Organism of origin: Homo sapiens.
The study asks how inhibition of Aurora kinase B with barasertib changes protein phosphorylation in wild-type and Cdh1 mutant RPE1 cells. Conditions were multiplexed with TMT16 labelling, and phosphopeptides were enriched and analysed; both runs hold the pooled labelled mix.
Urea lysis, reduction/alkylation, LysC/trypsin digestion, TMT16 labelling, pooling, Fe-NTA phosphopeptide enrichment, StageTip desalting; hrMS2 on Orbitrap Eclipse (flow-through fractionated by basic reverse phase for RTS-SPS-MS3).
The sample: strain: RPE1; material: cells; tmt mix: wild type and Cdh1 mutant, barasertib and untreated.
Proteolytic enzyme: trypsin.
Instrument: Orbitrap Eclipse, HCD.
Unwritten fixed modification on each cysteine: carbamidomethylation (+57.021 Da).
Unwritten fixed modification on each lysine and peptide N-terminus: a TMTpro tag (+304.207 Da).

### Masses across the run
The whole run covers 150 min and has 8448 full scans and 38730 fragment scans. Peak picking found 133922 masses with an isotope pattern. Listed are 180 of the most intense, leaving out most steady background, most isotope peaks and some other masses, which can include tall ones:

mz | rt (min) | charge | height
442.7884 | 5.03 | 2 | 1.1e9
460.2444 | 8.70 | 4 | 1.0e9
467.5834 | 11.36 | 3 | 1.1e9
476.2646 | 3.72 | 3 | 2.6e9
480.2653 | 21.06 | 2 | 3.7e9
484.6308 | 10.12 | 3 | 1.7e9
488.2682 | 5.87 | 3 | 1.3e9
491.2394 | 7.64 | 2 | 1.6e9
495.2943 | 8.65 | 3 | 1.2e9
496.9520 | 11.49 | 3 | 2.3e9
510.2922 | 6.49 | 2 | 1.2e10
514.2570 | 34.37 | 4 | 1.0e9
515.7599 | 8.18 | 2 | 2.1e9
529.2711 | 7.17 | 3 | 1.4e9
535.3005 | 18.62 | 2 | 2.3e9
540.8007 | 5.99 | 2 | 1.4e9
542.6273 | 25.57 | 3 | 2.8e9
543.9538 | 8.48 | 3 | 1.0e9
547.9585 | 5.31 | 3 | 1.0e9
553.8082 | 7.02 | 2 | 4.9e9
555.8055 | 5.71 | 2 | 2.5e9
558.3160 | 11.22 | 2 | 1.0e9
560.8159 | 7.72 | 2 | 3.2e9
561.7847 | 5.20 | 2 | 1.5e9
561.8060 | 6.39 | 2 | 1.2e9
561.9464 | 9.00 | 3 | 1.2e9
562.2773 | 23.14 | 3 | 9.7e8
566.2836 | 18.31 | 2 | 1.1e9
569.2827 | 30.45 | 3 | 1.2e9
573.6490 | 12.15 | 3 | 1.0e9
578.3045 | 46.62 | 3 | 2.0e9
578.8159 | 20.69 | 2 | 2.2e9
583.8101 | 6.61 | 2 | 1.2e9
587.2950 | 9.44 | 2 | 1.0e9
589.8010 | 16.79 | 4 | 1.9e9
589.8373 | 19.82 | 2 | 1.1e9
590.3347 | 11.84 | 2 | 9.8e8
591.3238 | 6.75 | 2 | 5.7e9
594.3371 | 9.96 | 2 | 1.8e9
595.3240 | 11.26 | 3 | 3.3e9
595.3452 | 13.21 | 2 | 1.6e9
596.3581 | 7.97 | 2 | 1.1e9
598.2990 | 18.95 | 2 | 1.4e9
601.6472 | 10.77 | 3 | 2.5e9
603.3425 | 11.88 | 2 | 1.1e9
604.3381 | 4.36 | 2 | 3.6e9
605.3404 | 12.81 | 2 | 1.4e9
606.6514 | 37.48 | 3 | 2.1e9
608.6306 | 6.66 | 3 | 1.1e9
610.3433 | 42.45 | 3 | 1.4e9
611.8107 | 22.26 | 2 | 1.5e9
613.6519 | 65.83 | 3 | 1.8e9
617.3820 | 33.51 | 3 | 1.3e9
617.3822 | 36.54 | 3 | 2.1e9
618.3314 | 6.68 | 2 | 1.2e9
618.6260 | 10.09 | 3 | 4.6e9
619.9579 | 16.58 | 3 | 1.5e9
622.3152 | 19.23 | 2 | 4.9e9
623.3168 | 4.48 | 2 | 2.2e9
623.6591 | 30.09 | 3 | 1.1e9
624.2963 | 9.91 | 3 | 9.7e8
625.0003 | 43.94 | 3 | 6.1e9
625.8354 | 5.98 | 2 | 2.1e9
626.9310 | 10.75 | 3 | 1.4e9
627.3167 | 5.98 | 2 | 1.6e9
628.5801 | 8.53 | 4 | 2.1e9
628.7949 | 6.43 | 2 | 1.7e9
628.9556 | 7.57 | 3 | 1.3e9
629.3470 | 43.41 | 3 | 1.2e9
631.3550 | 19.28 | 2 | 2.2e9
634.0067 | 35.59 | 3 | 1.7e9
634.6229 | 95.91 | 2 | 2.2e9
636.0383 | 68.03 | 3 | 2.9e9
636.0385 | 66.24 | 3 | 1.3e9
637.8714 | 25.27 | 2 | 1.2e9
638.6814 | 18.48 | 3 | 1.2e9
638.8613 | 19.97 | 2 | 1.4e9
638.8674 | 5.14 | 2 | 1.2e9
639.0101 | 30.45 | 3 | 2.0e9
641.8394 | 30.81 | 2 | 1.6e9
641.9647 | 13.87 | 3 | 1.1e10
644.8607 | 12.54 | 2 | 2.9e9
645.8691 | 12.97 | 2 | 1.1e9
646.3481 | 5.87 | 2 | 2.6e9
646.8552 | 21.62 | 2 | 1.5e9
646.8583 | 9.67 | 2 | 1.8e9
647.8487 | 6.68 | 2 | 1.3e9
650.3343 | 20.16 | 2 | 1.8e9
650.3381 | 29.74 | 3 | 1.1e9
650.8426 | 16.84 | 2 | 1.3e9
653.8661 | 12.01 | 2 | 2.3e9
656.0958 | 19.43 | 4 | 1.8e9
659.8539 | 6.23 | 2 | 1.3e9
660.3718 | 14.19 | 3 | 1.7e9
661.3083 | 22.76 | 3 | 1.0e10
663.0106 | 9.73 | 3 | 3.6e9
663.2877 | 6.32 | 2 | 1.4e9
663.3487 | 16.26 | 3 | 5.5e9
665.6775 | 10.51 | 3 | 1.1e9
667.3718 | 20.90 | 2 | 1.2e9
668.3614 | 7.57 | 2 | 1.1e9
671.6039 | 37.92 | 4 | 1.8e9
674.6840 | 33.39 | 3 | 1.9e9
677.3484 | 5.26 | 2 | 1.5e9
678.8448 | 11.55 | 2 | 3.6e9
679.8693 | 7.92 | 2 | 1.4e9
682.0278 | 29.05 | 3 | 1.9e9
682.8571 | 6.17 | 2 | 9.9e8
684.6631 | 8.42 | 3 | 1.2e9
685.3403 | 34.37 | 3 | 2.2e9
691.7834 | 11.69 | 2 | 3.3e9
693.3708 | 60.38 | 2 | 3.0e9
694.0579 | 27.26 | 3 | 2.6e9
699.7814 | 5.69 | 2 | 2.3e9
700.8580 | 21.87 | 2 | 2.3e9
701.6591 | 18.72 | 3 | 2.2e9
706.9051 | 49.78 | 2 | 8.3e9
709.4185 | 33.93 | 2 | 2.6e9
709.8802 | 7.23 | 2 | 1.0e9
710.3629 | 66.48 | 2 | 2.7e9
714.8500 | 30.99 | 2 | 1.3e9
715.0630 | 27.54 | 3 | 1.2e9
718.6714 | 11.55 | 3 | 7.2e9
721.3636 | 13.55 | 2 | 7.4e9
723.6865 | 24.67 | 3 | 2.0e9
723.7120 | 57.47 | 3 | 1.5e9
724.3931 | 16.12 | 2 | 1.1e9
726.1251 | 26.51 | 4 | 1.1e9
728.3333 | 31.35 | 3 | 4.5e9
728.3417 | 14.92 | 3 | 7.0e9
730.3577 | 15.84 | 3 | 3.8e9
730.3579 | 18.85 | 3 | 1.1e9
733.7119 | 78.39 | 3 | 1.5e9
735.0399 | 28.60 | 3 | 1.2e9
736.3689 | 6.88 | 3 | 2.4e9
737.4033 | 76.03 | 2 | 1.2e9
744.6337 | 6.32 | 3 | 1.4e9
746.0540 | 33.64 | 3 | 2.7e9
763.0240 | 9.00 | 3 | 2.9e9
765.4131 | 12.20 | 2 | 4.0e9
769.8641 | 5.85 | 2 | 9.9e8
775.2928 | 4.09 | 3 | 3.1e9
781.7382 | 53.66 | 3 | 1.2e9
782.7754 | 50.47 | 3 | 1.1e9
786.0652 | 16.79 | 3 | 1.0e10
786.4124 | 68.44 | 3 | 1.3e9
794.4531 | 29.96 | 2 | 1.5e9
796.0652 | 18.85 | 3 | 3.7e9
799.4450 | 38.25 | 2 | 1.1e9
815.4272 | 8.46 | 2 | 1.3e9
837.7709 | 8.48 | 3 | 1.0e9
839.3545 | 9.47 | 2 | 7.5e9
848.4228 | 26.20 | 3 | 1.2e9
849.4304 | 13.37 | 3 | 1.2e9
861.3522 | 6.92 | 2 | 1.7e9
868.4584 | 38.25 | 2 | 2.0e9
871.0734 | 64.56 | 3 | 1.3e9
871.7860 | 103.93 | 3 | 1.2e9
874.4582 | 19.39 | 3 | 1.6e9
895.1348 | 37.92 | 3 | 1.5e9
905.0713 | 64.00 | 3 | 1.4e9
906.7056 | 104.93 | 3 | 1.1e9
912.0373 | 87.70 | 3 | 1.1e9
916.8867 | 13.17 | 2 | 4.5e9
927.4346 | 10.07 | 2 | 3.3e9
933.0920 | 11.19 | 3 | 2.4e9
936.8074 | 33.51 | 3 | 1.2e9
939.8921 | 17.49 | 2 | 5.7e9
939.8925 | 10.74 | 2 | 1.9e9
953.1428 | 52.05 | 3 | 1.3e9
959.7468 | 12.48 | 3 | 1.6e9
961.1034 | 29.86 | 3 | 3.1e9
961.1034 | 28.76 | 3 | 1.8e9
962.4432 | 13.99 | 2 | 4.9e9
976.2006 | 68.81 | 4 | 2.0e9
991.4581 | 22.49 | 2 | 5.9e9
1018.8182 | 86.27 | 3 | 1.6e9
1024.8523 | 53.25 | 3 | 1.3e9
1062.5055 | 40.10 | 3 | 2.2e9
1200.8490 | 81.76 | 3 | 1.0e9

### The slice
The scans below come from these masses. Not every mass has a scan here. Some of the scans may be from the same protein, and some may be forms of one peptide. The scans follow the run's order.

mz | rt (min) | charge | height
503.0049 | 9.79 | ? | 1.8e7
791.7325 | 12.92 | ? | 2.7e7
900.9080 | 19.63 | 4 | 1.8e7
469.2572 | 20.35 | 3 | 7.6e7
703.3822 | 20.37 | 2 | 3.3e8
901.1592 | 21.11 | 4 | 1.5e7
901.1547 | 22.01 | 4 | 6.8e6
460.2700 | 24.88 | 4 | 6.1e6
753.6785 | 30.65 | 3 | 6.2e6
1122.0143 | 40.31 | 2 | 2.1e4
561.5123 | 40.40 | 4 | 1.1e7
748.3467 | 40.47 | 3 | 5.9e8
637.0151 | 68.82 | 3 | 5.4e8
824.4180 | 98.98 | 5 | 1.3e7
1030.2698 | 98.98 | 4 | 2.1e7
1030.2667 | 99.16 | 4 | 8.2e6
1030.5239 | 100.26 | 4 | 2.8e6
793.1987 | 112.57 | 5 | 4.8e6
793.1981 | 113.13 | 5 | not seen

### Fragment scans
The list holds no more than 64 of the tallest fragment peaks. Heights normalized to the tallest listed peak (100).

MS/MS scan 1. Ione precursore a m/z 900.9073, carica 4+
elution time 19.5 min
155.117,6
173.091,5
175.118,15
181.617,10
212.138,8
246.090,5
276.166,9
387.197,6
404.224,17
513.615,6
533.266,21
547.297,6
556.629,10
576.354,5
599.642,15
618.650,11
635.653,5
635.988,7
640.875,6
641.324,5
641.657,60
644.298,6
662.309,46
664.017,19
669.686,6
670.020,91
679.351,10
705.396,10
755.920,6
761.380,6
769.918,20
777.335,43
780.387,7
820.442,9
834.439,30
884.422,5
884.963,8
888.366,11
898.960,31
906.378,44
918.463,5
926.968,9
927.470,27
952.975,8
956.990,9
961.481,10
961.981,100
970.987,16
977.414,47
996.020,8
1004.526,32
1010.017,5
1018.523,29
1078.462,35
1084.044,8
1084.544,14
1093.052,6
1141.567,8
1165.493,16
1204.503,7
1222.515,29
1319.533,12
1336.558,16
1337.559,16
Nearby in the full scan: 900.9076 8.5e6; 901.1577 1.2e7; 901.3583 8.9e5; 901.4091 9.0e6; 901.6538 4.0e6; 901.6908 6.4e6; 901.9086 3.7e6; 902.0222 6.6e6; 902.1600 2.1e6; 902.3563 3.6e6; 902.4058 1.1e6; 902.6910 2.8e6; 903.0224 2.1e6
Annotated peaks: y1 = 175.118; y2 = 276.166; y3 = 404.224; y4 = 533.266; y5 = 662.309; y6 = 777.335; y7 = 906.378; y8 = 977.414; y9 = 1078.462; y10 = 1165.493; y11 = 1222.515; y12 = 1336.558; b4++ = 576.354; b5++ = 640.875; b6++ = 705.396; b7++ = 769.918; b7+++ = 513.615; b8++ = 834.439; b8+++ = 556.629; b9++ = 898.960; b9+++ = 599.642; b10++ = 927.470; b10+++ = 618.650; y3-NH3 = 387.197; y5-H2O = 644.298; y7-H2O = 888.366; y11-H2O = 1204.503; y12-NH3 = 1319.533; b10-H2O++ = 918.463; b11-H3PO4++ = 961.981; b12-H3PO4++ = 1018.523; b13-H3PO4++ = 1084.044; TA internal = 173.091; MN internal = 246.090; b13-H3PO4++ 13C = 1084.544; y12 13C = 1337.559
Match: KREEEEEEEGS[+79.9663]IMNGSTAEDEEQTR
Confidence in the match: 99%
Source protein: Nexilin (NEXN, Q0ZGT2)

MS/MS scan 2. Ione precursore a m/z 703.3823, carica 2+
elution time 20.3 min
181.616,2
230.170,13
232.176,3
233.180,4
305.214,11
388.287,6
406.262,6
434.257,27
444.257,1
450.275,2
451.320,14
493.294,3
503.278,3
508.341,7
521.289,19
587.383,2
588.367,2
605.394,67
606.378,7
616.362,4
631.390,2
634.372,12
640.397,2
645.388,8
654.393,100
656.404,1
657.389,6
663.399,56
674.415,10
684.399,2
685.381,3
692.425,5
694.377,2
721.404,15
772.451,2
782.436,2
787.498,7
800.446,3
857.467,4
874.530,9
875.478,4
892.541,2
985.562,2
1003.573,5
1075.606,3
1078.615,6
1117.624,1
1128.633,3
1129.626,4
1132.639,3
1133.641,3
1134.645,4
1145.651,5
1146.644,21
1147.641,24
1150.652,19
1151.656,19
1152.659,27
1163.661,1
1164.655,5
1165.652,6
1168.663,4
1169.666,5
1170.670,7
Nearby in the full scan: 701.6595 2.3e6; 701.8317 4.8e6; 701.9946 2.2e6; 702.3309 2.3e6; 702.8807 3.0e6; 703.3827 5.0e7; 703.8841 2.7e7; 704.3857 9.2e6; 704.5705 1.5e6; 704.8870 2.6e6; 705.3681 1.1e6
Annotated peaks: y1 = 451.320; y2 = 508.341; y3 = 605.394; b1 = 434.257; b2 = 521.289; b3 = 634.372; y3-H2O = 587.383; y3-NH3 = 588.367; y4-H3PO4 = 674.415; y5-H3PO4 = 787.498; y6-H3PO4 = 874.530; b2-H2O = 503.278; b3-H2O = 616.362; b5-H3PO4 = 800.446; b6-H3PO4 = 857.467; a1 = 406.262; a2 = 493.294; a3 = 606.378; p-H3PO4++ = 654.393; p-H2O++ = 694.377; intact tag = 305.214
Match: ESLS[+79.9663]PGK
Confidence in the match: 99%
Source protein: Nexilin (NEXN, Q0ZGT2)

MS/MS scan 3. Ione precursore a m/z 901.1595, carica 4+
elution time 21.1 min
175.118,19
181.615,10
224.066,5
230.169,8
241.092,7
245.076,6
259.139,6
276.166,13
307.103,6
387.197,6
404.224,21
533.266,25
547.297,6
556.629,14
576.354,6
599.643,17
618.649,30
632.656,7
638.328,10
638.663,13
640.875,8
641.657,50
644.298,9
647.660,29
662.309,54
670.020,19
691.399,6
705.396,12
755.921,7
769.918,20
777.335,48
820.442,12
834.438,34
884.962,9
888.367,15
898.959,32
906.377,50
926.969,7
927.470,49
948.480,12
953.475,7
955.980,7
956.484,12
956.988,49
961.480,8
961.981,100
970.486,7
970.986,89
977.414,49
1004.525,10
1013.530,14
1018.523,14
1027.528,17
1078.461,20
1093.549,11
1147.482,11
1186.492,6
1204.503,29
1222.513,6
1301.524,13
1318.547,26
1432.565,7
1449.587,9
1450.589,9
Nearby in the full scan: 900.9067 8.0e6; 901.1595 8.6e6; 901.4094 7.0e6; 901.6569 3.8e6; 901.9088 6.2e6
Annotated peaks: y1 = 175.118; y2 = 276.166; y3 = 404.224; y4 = 533.266; y5 = 662.309; y6 = 777.335; y7 = 906.377; y8 = 977.414; y9 = 1078.461; y24++ = 1432.565; b4++ = 576.354; b5++ = 640.875; b6++ = 705.396; b7++ = 769.918; b8++ = 834.438; b8+++ = 556.629; b9++ = 898.959; b9+++ = 599.643; b10++ = 927.470; b10+++ = 618.649; b11++ = 970.986; b11+++ = 647.660; b12++ = 1027.528; y2-NH3 = 259.139; y3-NH3 = 387.197; y5-H2O = 644.298; y7-H2O = 888.367; y10-H3PO4 = 1147.482; y11-H3PO4 = 1204.503; y12-H3PO4 = 1318.547; y13-H3PO4 = 1449.587; b11-H2O++ = 961.981; b12-H2O++ = 1018.523; ED internal = 245.076; y13-H3PO4 13C = 1450.589
Match: KREEEEEEEGSIMNGS[+79.9663]TAEDEEQTR selected as M+1
Confidence in the match: 98%
Source protein: Nexilin (NEXN, Q0ZGT2)

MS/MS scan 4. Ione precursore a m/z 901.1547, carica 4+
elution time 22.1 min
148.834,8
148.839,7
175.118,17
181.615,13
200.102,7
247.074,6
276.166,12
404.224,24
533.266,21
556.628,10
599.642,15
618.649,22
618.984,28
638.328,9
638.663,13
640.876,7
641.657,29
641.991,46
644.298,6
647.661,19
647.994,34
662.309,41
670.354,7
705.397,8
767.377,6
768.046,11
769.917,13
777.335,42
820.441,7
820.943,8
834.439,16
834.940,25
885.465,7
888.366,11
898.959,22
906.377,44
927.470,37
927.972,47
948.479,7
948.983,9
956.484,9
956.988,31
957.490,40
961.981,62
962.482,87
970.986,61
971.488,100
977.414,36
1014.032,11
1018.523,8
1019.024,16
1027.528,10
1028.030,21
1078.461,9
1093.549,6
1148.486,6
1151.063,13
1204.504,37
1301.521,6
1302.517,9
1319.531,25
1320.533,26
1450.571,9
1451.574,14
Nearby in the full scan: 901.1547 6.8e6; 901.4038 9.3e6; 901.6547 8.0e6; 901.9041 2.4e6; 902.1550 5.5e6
Against scan 1, this peptide measures about 0.99 Da heavier. The peaks in common include that scan's y2, y3, y4, y5, y6, y7, y8 and y9.
Annotated peaks: y1 = 175.118; y2 = 276.166; y3 = 404.224; y4 = 533.266; y5 = 662.309; y6 = 777.335; y7 = 906.377; y8 = 977.414; y9 = 1078.461; b5++ = 640.876; b6++ = 705.397; b7++ = 769.917; b8++ = 834.439; b8+++ = 556.628; b9++ = 898.959; b9+++ = 599.642; b10++ = 927.470; b10+++ = 618.649; b11++ = 970.986; b11+++ = 647.661; b12++ = 1027.528; b14+++ = 767.377; y5-H2O = 644.298; y7-H2O = 888.366; y11-H3PO4 = 1204.504; y12-H3PO4 = 1319.531; y13-H3PO4 = 1450.571; b11-H2O++ = 961.981; b12-H2O++ = 1018.523; MN[+0.9840] internal = 247.074; b10+++ 13C = 618.984; b11+++ 13C = 647.994; b8++ 13C = 834.940; b10++ 13C = 927.972; b11-H2O++ 13C = 962.482; b11++ 13C = 971.488; b12-H2O++ 13C = 1019.024; b12++ 13C = 1028.030; y12-H3PO4 13C = 1320.533; y13-H3PO4 13C = 1451.574
Match: KREEEEEEEGSIMN[+0.9840]GS[+79.9663]TAEDEEQTR
Confidence in the match: 90%
Source protein: Nexilin (NEXN, Q0ZGT2)

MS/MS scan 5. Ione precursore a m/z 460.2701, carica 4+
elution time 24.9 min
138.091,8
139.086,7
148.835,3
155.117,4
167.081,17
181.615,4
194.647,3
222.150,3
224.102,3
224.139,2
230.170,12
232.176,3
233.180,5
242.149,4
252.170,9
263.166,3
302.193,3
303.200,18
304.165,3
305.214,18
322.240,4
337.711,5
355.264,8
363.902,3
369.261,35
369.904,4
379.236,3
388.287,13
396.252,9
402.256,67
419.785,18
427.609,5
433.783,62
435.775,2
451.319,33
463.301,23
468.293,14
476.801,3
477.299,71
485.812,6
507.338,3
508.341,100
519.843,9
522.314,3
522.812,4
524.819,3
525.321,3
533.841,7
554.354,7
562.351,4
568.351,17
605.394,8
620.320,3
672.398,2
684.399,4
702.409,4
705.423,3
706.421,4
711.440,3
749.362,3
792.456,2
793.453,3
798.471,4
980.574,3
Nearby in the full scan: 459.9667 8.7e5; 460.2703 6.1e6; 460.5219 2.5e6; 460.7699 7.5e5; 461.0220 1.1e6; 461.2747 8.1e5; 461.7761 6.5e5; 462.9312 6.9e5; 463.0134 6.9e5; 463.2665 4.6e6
Compared with scan 2, this peptide measures about 432.30 Da heavier. The peaks in common include scan 2's y1, y2 and y3.
Annotated peaks: y1 = 451.319; y2 = 508.341; y3 = 605.394; y3++ = 303.200; b1++ = 369.261; b2++ = 433.783; b3++ = 477.299; b4++ = 533.841; y4-H3PO4++ = 337.711; b3-H2O++ = 468.293; b5-H3PO4++ = 568.351; p-H3PO4++++ = 435.775; intact tag = 305.214
Match: KESLS[+79.9663]PGK
Confidence in the match: 99%
Source protein: Nexilin (NEXN, Q0ZGT2)

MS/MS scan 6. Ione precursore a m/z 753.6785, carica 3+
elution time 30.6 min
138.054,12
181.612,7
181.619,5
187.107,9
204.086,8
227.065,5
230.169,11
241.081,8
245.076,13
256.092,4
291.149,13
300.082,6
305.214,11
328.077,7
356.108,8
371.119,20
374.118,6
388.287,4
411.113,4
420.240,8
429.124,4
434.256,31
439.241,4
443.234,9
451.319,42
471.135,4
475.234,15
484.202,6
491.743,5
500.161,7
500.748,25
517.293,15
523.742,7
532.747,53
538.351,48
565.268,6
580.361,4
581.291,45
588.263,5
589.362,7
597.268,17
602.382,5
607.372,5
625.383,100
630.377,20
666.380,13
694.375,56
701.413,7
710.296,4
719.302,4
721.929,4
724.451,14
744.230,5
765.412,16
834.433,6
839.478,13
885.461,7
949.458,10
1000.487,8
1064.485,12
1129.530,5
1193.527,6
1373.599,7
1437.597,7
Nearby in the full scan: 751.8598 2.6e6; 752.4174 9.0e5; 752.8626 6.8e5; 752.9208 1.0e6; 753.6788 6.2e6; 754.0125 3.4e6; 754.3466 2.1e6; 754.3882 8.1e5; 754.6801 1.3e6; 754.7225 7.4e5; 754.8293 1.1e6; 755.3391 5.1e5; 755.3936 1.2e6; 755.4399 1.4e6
Annotated peaks: y1 = 451.319; y2 = 538.351; y3 = 625.383; y4 = 724.451; y5 = 839.478; y5++ = 420.240; b1 = 434.256; b2 = 581.291; b3 = 694.375; b4 = 765.412; y3-H2O = 607.372; b2-CH4SO = 517.293; b3-CH4SO = 630.377; b4-CH4SO = 701.413; b5-H3PO4 = 834.433; b6-H3PO4 = 949.458; b7-H3PO4 = 1064.485; b8-H3PO4 = 1193.527; b10-H3PO4 = 1437.597; a3 = 666.380; VS internal = 187.107; DE-H2O internal = 227.065; DE internal = 245.076; DEE-H2O internal = 356.108; DEE internal = 374.118; intact tag = 305.214
Match: EM[+15.9949]LAS[+79.9663]DDEEDVSSK
Confidence in the match: 99%
Source protein: Nexilin (NEXN, Q0ZGT2)

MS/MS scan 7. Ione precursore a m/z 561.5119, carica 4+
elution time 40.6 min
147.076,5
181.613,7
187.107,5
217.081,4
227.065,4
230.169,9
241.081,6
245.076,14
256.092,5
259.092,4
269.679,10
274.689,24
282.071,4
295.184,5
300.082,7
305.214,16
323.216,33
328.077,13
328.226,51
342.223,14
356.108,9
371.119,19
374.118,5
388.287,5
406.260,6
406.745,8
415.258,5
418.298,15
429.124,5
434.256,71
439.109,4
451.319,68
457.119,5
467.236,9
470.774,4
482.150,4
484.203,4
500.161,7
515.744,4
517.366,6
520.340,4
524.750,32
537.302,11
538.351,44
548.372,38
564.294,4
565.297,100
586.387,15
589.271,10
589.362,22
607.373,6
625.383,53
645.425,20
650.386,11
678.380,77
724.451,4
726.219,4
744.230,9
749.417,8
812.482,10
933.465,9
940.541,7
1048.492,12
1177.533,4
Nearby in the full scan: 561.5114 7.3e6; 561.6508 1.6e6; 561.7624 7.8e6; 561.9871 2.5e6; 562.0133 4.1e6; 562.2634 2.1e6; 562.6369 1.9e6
Relative to scan 6, the neutral mass is about 16.00 Da lighter. Recurring here: scan 6's b1, y1, y2, y3 and y4. Shifted by that mass: scan 6's b2 to 565.297, b3 to 678.380, b4 to 749.417.
Annotated peaks: y1 = 451.319; y2 = 538.351; y2++ = 269.679; y3 = 625.383; y4 = 724.451; b1 = 434.256; b2 = 565.297; b3 = 678.380; b4 = 749.417; y2-H2O = 520.340; y3-H2O = 607.373; b6-H3PO4 = 933.465; b7-H3PO4 = 1048.492; b8-H3PO4 = 1177.533; a1 = 406.260; a2 = 537.302; a3 = 650.386; VS internal = 187.107; DE-CO internal = 217.081; DE-H2O internal = 227.065; EE-H2O internal = 241.081; DE internal = 245.076; EE internal = 259.092; DEE-H2O internal = 356.108; DEE internal = 374.118; intact tag = 305.214
Match: EMLAS[+79.9663]DDEEDVSSK
Confidence in the match: 99%
Source protein: Nexilin (NEXN, Q0ZGT2)

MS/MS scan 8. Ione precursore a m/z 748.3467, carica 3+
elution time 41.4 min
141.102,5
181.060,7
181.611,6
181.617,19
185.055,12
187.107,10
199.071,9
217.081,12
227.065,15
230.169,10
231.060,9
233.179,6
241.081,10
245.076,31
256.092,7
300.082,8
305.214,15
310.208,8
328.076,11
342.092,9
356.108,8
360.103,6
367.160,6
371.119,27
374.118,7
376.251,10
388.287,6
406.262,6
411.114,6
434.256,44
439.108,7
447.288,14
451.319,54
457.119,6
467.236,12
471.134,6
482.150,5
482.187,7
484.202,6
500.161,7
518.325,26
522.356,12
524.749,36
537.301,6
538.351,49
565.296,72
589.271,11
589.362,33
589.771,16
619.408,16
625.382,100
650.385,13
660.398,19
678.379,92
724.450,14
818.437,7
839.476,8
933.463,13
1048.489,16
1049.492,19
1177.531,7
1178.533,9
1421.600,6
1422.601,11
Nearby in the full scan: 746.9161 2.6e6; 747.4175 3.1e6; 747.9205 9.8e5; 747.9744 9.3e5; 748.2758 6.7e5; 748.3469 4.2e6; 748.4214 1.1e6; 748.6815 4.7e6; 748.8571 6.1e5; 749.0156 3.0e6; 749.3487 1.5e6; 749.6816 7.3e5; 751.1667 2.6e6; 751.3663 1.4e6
The same neutral mass as scan 7, at another charge. The peaks in common include that scan's b1, b2, b3, y1, y2, y3 and y4.
Annotated peaks: y1 = 451.319; y2 = 538.351; y3 = 625.382; y4 = 724.450; y5 = 839.476; b1 = 434.256; b2 = 565.296; b3 = 678.379; b5-H3PO4 = 818.437; b6-H3PO4 = 933.463; b7-H3PO4 = 1048.489; b8-H3PO4 = 1177.531; b10-H3PO4 = 1421.600; a1 = 406.262; a2 = 537.301; a3 = 650.385; VS internal = 187.107; DE-CO internal = 217.081; DE-H2O internal = 227.065; DD internal = 231.060; DE internal = 245.076; DDE-H2O internal = 342.092; DEE-H2O internal = 356.108; DDE internal = 360.103; DEE internal = 374.118; intact tag = 305.214; b7-H3PO4 13C = 1049.492; b8-H3PO4 13C = 1178.533
Match: EMLAS[+79.9663]DDEEDVSSK
Confidence in the match: 99%
Source protein: Nexilin (NEXN, Q0ZGT2)

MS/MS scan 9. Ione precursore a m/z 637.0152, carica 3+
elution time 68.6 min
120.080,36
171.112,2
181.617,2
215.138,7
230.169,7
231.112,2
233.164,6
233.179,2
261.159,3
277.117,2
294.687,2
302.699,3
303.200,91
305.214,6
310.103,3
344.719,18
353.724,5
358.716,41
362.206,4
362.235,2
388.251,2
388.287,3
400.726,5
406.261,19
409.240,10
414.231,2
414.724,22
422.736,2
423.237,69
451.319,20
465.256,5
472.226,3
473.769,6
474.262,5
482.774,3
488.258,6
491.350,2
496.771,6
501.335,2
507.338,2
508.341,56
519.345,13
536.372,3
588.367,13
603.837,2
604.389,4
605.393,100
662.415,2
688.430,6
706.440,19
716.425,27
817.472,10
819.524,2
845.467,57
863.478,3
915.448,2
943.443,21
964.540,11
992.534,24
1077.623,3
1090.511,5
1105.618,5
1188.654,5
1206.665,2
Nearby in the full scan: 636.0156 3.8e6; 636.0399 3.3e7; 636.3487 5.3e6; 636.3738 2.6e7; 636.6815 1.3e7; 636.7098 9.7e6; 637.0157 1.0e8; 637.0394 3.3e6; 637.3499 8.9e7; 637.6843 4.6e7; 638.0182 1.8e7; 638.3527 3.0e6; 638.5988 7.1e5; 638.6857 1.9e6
Annotated peaks: y1 = 451.319; y2 = 508.341; y3 = 605.393; y3++ = 303.200; y4 = 706.440; y4++ = 353.724; y5 = 819.524; b1 = 406.261; b2 = 519.345; b5 = 943.443; b6 = 1090.511; y3-NH3++ = 294.687; y4-H2O = 688.430; y4-H2O++ = 344.719; y7-H2O = 1077.623; y8-NH3++ = 603.837; b2-H2O = 501.335; b3-H3PO4 = 588.367; b4-H3PO4 = 716.425; b5-H3PO4 = 845.467; b6-H3PO4 = 992.534; b7-H3PO4 = 1105.618; b8-H3PO4 = 1206.665; a2 = 491.350; a5 = 915.448; LT internal = 215.138; FL-CO internal = 233.164; FL internal = 261.159; EF internal = 277.117; FLT internal = 362.206; F immonium = 120.080; intact tag = 305.214
Match: TIS[+79.9663]QEFLTPGK
Confidence in the match: 99%
Source protein: Nexilin (NEXN, Q0ZGT2)

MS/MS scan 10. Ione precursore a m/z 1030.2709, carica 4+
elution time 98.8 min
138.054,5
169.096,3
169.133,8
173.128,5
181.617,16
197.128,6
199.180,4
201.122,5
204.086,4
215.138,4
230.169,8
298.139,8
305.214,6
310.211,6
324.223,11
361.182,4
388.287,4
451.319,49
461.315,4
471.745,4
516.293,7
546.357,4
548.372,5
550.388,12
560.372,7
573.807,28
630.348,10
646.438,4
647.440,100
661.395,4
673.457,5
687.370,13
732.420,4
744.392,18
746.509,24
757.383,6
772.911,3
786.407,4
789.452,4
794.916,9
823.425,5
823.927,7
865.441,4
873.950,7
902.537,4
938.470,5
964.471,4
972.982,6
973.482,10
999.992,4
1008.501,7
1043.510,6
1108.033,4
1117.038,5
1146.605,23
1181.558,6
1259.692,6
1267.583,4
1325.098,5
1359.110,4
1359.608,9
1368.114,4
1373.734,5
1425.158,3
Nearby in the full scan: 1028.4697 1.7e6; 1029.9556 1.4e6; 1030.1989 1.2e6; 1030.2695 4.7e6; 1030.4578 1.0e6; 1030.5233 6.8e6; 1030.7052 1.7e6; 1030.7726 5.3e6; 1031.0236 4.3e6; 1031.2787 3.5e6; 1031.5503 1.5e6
Annotated peaks: y1 = 451.319; y2 = 550.388; y3 = 647.440; y3++ = 324.223; y4 = 746.509; b1 = 461.315; b3 = 661.395; b4 = 789.452; b5 = 902.537; b6++ = 516.293; b7 = 1146.605; b7++ = 573.807; b8 = 1259.692; b8++ = 630.348; b9 = 1373.734; b9++ = 687.370; b10++ = 744.392; b11++ = 794.916; b12++ = 823.425; b13++ = 873.950; b14++ = 938.470; b11-NH3++ = 786.407; b13-NH3++ = 865.441; b15-H3PO4++ = 972.982; b16-H3PO4++ = 1008.501; b23-H3PO4++ = 1368.114; VP-CO internal = 169.133; SL-CO internal = 173.128; VP internal = 197.128; SL internal = 201.122; IT internal = 215.138; intact tag = 305.214; b12++ 13C = 823.927; b15-H3PO4++ 13C = 973.482
Match: RAEQIEDINNTGTES[+79.9663]ASEEGDDSLLITVVPVK
Confidence in the match: 90%
Source protein: Nexilin (NEXN, Q0ZGT2)

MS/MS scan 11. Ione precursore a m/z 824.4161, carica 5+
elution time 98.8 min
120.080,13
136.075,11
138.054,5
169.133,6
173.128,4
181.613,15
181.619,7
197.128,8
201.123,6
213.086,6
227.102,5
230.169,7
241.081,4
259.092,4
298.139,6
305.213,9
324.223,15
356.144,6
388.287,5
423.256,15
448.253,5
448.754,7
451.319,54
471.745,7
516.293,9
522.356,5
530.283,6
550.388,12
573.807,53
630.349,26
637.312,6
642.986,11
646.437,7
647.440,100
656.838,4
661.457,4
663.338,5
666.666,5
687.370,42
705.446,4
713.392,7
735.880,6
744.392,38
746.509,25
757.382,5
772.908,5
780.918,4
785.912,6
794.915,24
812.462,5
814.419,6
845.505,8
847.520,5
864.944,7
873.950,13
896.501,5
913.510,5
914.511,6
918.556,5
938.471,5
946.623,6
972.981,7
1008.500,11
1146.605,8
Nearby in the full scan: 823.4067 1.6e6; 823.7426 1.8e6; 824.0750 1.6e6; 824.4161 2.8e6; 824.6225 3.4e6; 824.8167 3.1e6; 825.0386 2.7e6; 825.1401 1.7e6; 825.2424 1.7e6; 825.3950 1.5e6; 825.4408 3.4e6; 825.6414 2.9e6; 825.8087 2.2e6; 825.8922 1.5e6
Same neutral mass as scan 10, in a different charge state and at about the same time. Shared peaks include that scan's b11++, b13++, b14++, y1, y2, y3, y3++ and y4.
Annotated peaks: y1 = 451.319; y2 = 550.388; y3 = 647.440; y3++ = 324.223; y4 = 746.509; y6 = 946.623; b6++ = 516.293; b7 = 1146.605; b7++ = 573.807; b8++ = 630.349; b9++ = 687.370; b10++ = 744.392; b11++ = 794.915; b13++ = 873.950; b14++ = 938.471; b10-NH3++ = 735.880; b11-H2O++ = 785.912; b12-H2O++ = 814.419; b13-H2O++ = 864.944; b15-H3PO4++ = 972.981; b16-H3PO4++ = 1008.500; VP-CO internal = 169.133; SL-CO internal = 173.128; VP internal = 197.128; SL internal = 201.123; EE-H2O internal = 241.081; EE internal = 259.092; intact tag = 305.213
Match: RAEQIEDINNTGTES[+79.9663]ASEEGDDSLLITVVPVK
Confidence in the match: 70%
Could also be: RAEQIEDINNTGT[+79.9663]ESASEEGDDSLLITVVPVK (5%); something unlisted (25%)
The site of the modification is ambiguous.
Source protein: Nexilin (NEXN, Q0ZGT2), if the peptide is right

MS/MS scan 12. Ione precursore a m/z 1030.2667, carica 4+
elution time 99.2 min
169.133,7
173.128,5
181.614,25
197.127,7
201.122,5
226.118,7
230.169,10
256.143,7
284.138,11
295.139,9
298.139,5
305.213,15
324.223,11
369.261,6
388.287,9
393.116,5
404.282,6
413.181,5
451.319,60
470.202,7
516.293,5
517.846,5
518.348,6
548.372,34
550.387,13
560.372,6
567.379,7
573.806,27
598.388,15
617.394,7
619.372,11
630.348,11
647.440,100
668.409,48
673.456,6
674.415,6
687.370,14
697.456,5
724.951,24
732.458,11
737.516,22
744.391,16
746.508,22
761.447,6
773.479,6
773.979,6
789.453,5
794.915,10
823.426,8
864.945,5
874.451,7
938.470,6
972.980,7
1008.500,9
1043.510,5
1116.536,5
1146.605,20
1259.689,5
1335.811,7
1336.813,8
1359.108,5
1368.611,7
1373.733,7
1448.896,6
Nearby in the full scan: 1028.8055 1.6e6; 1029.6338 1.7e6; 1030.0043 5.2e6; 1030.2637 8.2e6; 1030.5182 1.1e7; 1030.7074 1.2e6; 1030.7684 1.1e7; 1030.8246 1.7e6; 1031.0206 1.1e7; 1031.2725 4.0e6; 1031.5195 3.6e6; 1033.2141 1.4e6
The same precursor as scan 10 and at about the same time. The peaks in common include that scan's b11++, b12++, b14++, y1, y2, y3, y3++ and y4.
Annotated peaks: y1 = 451.319; y2 = 550.387; y3 = 647.440; y3++ = 324.223; y4 = 746.508; b4 = 789.453; b6++ = 516.293; b7 = 1146.605; b7++ = 573.806; b8 = 1259.689; b8++ = 630.348; b9 = 1373.733; b9++ = 687.370; b10++ = 744.391; b11++ = 794.915; b12++ = 823.426; b14++ = 938.470; b13-H2O++ = 864.945; b15-H3PO4++ = 972.980; b16-H3PO4++ = 1008.500; b18-H3PO4++ = 1116.536; VP-CO internal = 169.133; SL-CO internal = 173.128; VP internal = 197.127; SL internal = 201.122; intact tag = 305.213
Match: RAEQIEDINNTGTES[+79.9663]ASEEGDDSLLITVVPVK
Confidence in the match: 55%
Could also be: RAEQIEDINNTGT[+79.9663]ESASEEGDDSLLITVVPVK (35%)
The site of the modification is ambiguous.
Source protein: Nexilin (NEXN, Q0ZGT2)

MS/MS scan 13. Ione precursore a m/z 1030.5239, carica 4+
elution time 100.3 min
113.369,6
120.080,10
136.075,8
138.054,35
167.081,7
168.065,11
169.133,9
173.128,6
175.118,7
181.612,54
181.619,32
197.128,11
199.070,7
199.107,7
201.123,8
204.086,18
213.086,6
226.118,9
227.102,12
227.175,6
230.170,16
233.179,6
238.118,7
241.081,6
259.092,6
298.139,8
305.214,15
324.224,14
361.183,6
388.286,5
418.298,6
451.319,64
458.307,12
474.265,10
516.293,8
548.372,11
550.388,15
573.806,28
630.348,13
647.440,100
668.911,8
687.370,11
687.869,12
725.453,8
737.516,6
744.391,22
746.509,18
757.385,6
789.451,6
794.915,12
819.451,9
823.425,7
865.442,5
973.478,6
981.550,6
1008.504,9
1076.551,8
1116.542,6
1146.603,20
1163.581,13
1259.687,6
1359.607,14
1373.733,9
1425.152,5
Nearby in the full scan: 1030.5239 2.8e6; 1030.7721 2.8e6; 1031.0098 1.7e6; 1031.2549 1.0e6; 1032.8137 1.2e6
Annotated peaks: y1 = 451.319; y2 = 550.388; y3 = 647.440; y3++ = 324.224; y4 = 746.509; b4 = 789.451; b6++ = 516.293; b7 = 1146.603; b7++ = 573.806; b8 = 1259.687; b8++ = 630.348; b9 = 1373.733; b9++ = 687.370; b10++ = 744.391; b11++ = 794.915; b12++ = 823.425; b13-NH3++ = 865.442; b16-H3PO4++ = 1008.504; b18-H3PO4++ = 1116.542; VP-CO internal = 169.133; SL-CO internal = 173.128; VP internal = 197.128; SL internal = 201.123; LL internal = 227.175; EE-H2O internal = 241.081; EE internal = 259.092; intact tag = 305.214; b9++ 13C = 687.869
Match: RAEQIEDINNTGTES[+79.9663]ASEEGDDSLLITVVPVK selected as M+1
Confidence in the match: 45%
Could also be: RAEQIEDINNTGT[+79.9663]ESASEEGDDSLLITVVPVK selected as M+1 (20%); RAEQIEDINNTGTESAS[+79.9663]EEGDDSLLITVVPVK selected as M+1 (10%); RAEQIEDINNTGTESASEEGDDSLLIT[+79.9663]VVPVK selected as M+1 (5%); something unlisted (20%)
The site of the modification is ambiguous.
Source protein: Nexilin (NEXN, Q0ZGT2)

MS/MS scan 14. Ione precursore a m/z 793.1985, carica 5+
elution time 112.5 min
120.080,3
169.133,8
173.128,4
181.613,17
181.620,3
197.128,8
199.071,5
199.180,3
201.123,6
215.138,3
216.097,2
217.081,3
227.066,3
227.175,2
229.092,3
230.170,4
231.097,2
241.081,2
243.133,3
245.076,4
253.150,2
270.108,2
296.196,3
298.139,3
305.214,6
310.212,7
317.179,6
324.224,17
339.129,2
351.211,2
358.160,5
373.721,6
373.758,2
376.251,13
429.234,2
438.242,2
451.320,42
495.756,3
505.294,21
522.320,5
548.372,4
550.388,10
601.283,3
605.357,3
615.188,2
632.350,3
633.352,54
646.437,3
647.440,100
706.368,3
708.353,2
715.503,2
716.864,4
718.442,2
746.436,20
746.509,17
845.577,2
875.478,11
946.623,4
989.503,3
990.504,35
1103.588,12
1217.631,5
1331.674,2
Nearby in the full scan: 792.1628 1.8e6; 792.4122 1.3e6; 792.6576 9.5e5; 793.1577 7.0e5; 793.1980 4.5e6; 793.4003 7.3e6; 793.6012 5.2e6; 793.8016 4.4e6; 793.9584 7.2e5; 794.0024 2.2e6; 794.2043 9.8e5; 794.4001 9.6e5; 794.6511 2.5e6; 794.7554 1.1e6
Annotated peaks: y1 = 451.320; y2 = 550.388; y3 = 647.440; y3++ = 324.224; y4 = 746.509; y4++ = 373.758; y5 = 845.577; y6 = 946.623; b1 = 376.251; b2 = 505.294; b3 = 633.352; b4 = 746.436; b5 = 875.478; b6 = 990.504; b7 = 1103.588; b8 = 1217.631; b9 = 1331.674; a3 = 605.357; a4 = 718.442; VP-CO internal = 169.133; TV-CO internal = 173.128; VP internal = 197.128; ES-H2O internal = 199.071; LL-CO internal = 199.180; TV internal = 201.123; IT internal = 215.138; NT internal = 216.097; ES internal = 217.081; ED-H2O internal = 227.066; LL internal = 227.175; NN internal = 229.092; TE internal = 231.097; IE internal = 243.133; ED internal = 245.076; VVP internal = 296.196; IED internal = 358.160; intact tag = 305.214
Match: AEQIEDINNTGTESASEEGDDS[+79.9663]LLITVVPVK
Confidence in the match: 30%
Could also be: AEQIEDINNTGTESAS[+79.9663]EEGDDSLLITVVPVK (25%); AEQIEDINNTGTES[+79.9663]ASEEGDDSLLITVVPVK (25%); AEQIEDINNTGT[+79.9663]ESASEEGDDSLLITVVPVK (15%)
The site of the modification is ambiguous.
Source protein: Nexilin (NEXN, Q0ZGT2)

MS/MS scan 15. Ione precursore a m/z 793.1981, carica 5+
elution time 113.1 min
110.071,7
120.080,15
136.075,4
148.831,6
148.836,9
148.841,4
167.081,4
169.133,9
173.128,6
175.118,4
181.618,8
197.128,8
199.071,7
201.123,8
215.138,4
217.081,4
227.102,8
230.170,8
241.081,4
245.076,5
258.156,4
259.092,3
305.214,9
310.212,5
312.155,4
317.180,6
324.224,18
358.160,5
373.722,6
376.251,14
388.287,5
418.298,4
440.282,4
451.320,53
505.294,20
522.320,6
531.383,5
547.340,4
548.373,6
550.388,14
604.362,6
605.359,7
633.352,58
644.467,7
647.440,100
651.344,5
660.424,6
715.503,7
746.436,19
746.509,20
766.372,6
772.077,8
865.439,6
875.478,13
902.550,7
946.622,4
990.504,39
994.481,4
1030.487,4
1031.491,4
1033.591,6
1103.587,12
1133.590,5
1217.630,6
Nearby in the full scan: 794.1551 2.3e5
Annotated peaks: y1 = 451.320; y2 = 550.388; y3 = 647.440; y3++ = 324.224; y4 = 746.509; y6 = 946.622; b1 = 376.251; b2 = 505.294; b3 = 633.352; b4 = 746.436; b5 = 875.478; b6 = 990.504; b7 = 1103.587; b8 = 1217.630; a3 = 605.359; VP-CO internal = 169.133; TV-CO internal = 173.128; VP internal = 197.128; ES-H2O internal = 199.071; TV internal = 201.123; IT internal = 215.138; ES internal = 217.081; EE-H2O internal = 241.081; ED internal = 245.076; EE internal = 259.092; IED internal = 358.160; intact tag = 305.214
Match: AEQIEDINNTGTESASEEGDDS[+79.9663]LLITVVPVK
Confidence in the match: 20%
Could also be: AEQIEDINNTGTESAS[+79.9663]EEGDDSLLITVVPVK (20%); AEQIEDINNTGTES[+79.9663]ASEEGDDSLLITVVPVK (20%); AEQIEDINNT[+79.9663]GTESASEEGDDSLLITVVPVK (15%); something unlisted (25%)
The site of the modification is ambiguous.
Source protein: Nexilin (NEXN, Q0ZGT2), if the peptide is right

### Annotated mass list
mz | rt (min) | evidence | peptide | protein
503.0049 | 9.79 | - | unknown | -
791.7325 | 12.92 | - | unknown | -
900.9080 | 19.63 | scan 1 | KREEEEEEEGS[+79.9663]IMNGSTAEDEEQTR | NEXN
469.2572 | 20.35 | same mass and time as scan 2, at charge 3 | ESLS[+79.9663]PGK | NEXN
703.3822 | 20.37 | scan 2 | ESLS[+79.9663]PGK | NEXN
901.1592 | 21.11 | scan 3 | KREEEEEEEGSIMNGS[+79.9663]TAEDEEQTR selected as M+1 | NEXN
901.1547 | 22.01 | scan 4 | KREEEEEEEGSIMN[+0.9840]GS[+79.9663]TAEDEEQTR | NEXN
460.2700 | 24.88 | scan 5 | KESLS[+79.9663]PGK | NEXN
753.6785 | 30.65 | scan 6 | EM[+15.9949]LAS[+79.9663]DDEEDVSSK | NEXN
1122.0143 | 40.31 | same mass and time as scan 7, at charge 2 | EMLAS[+79.9663]DDEEDVSSK | NEXN
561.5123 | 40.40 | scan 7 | EMLAS[+79.9663]DDEEDVSSK | NEXN
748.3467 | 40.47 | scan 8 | EMLAS[+79.9663]DDEEDVSSK | NEXN
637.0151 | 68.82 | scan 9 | TIS[+79.9663]QEFLTPGK | NEXN
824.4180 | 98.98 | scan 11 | RAEQIEDINNTGTES[+79.9663]ASEEGDDSLLITVVPVK (uncertain) | NEXN, if the peptide is right
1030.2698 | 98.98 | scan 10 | RAEQIEDINNTGTES[+79.9663]ASEEGDDSLLITVVPVK | NEXN
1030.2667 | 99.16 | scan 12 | RAEQIEDINNTGTES[+79.9663]ASEEGDDSLLITVVPVK (site uncertain) | NEXN
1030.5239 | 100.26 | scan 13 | RAEQIEDINNTGTES[+79.9663]ASEEGDDSLLITVVPVK selected as M+1 (site uncertain) | NEXN
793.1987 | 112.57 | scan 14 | AEQIEDINNTGTESASEEGDDS[+79.9663]LLITVVPVK (site uncertain) | NEXN
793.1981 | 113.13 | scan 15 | AEQIEDINNTGTESASEEGDDS[+79.9663]LLITVVPVK (only a guess) | NEXN, if the peptide is right

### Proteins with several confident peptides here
- Scans 1, 2, 3, 4, 5, 6, 7, 8, 9, 10, 12, 13 and 14: 7 peptides of Nexilin (NEXN, Q0ZGT2). These scans cover residues 76-89, 146-177, 239-246, 363-373 and 554-578 of its 675 residues. Scans 11 and 15 may belong here too.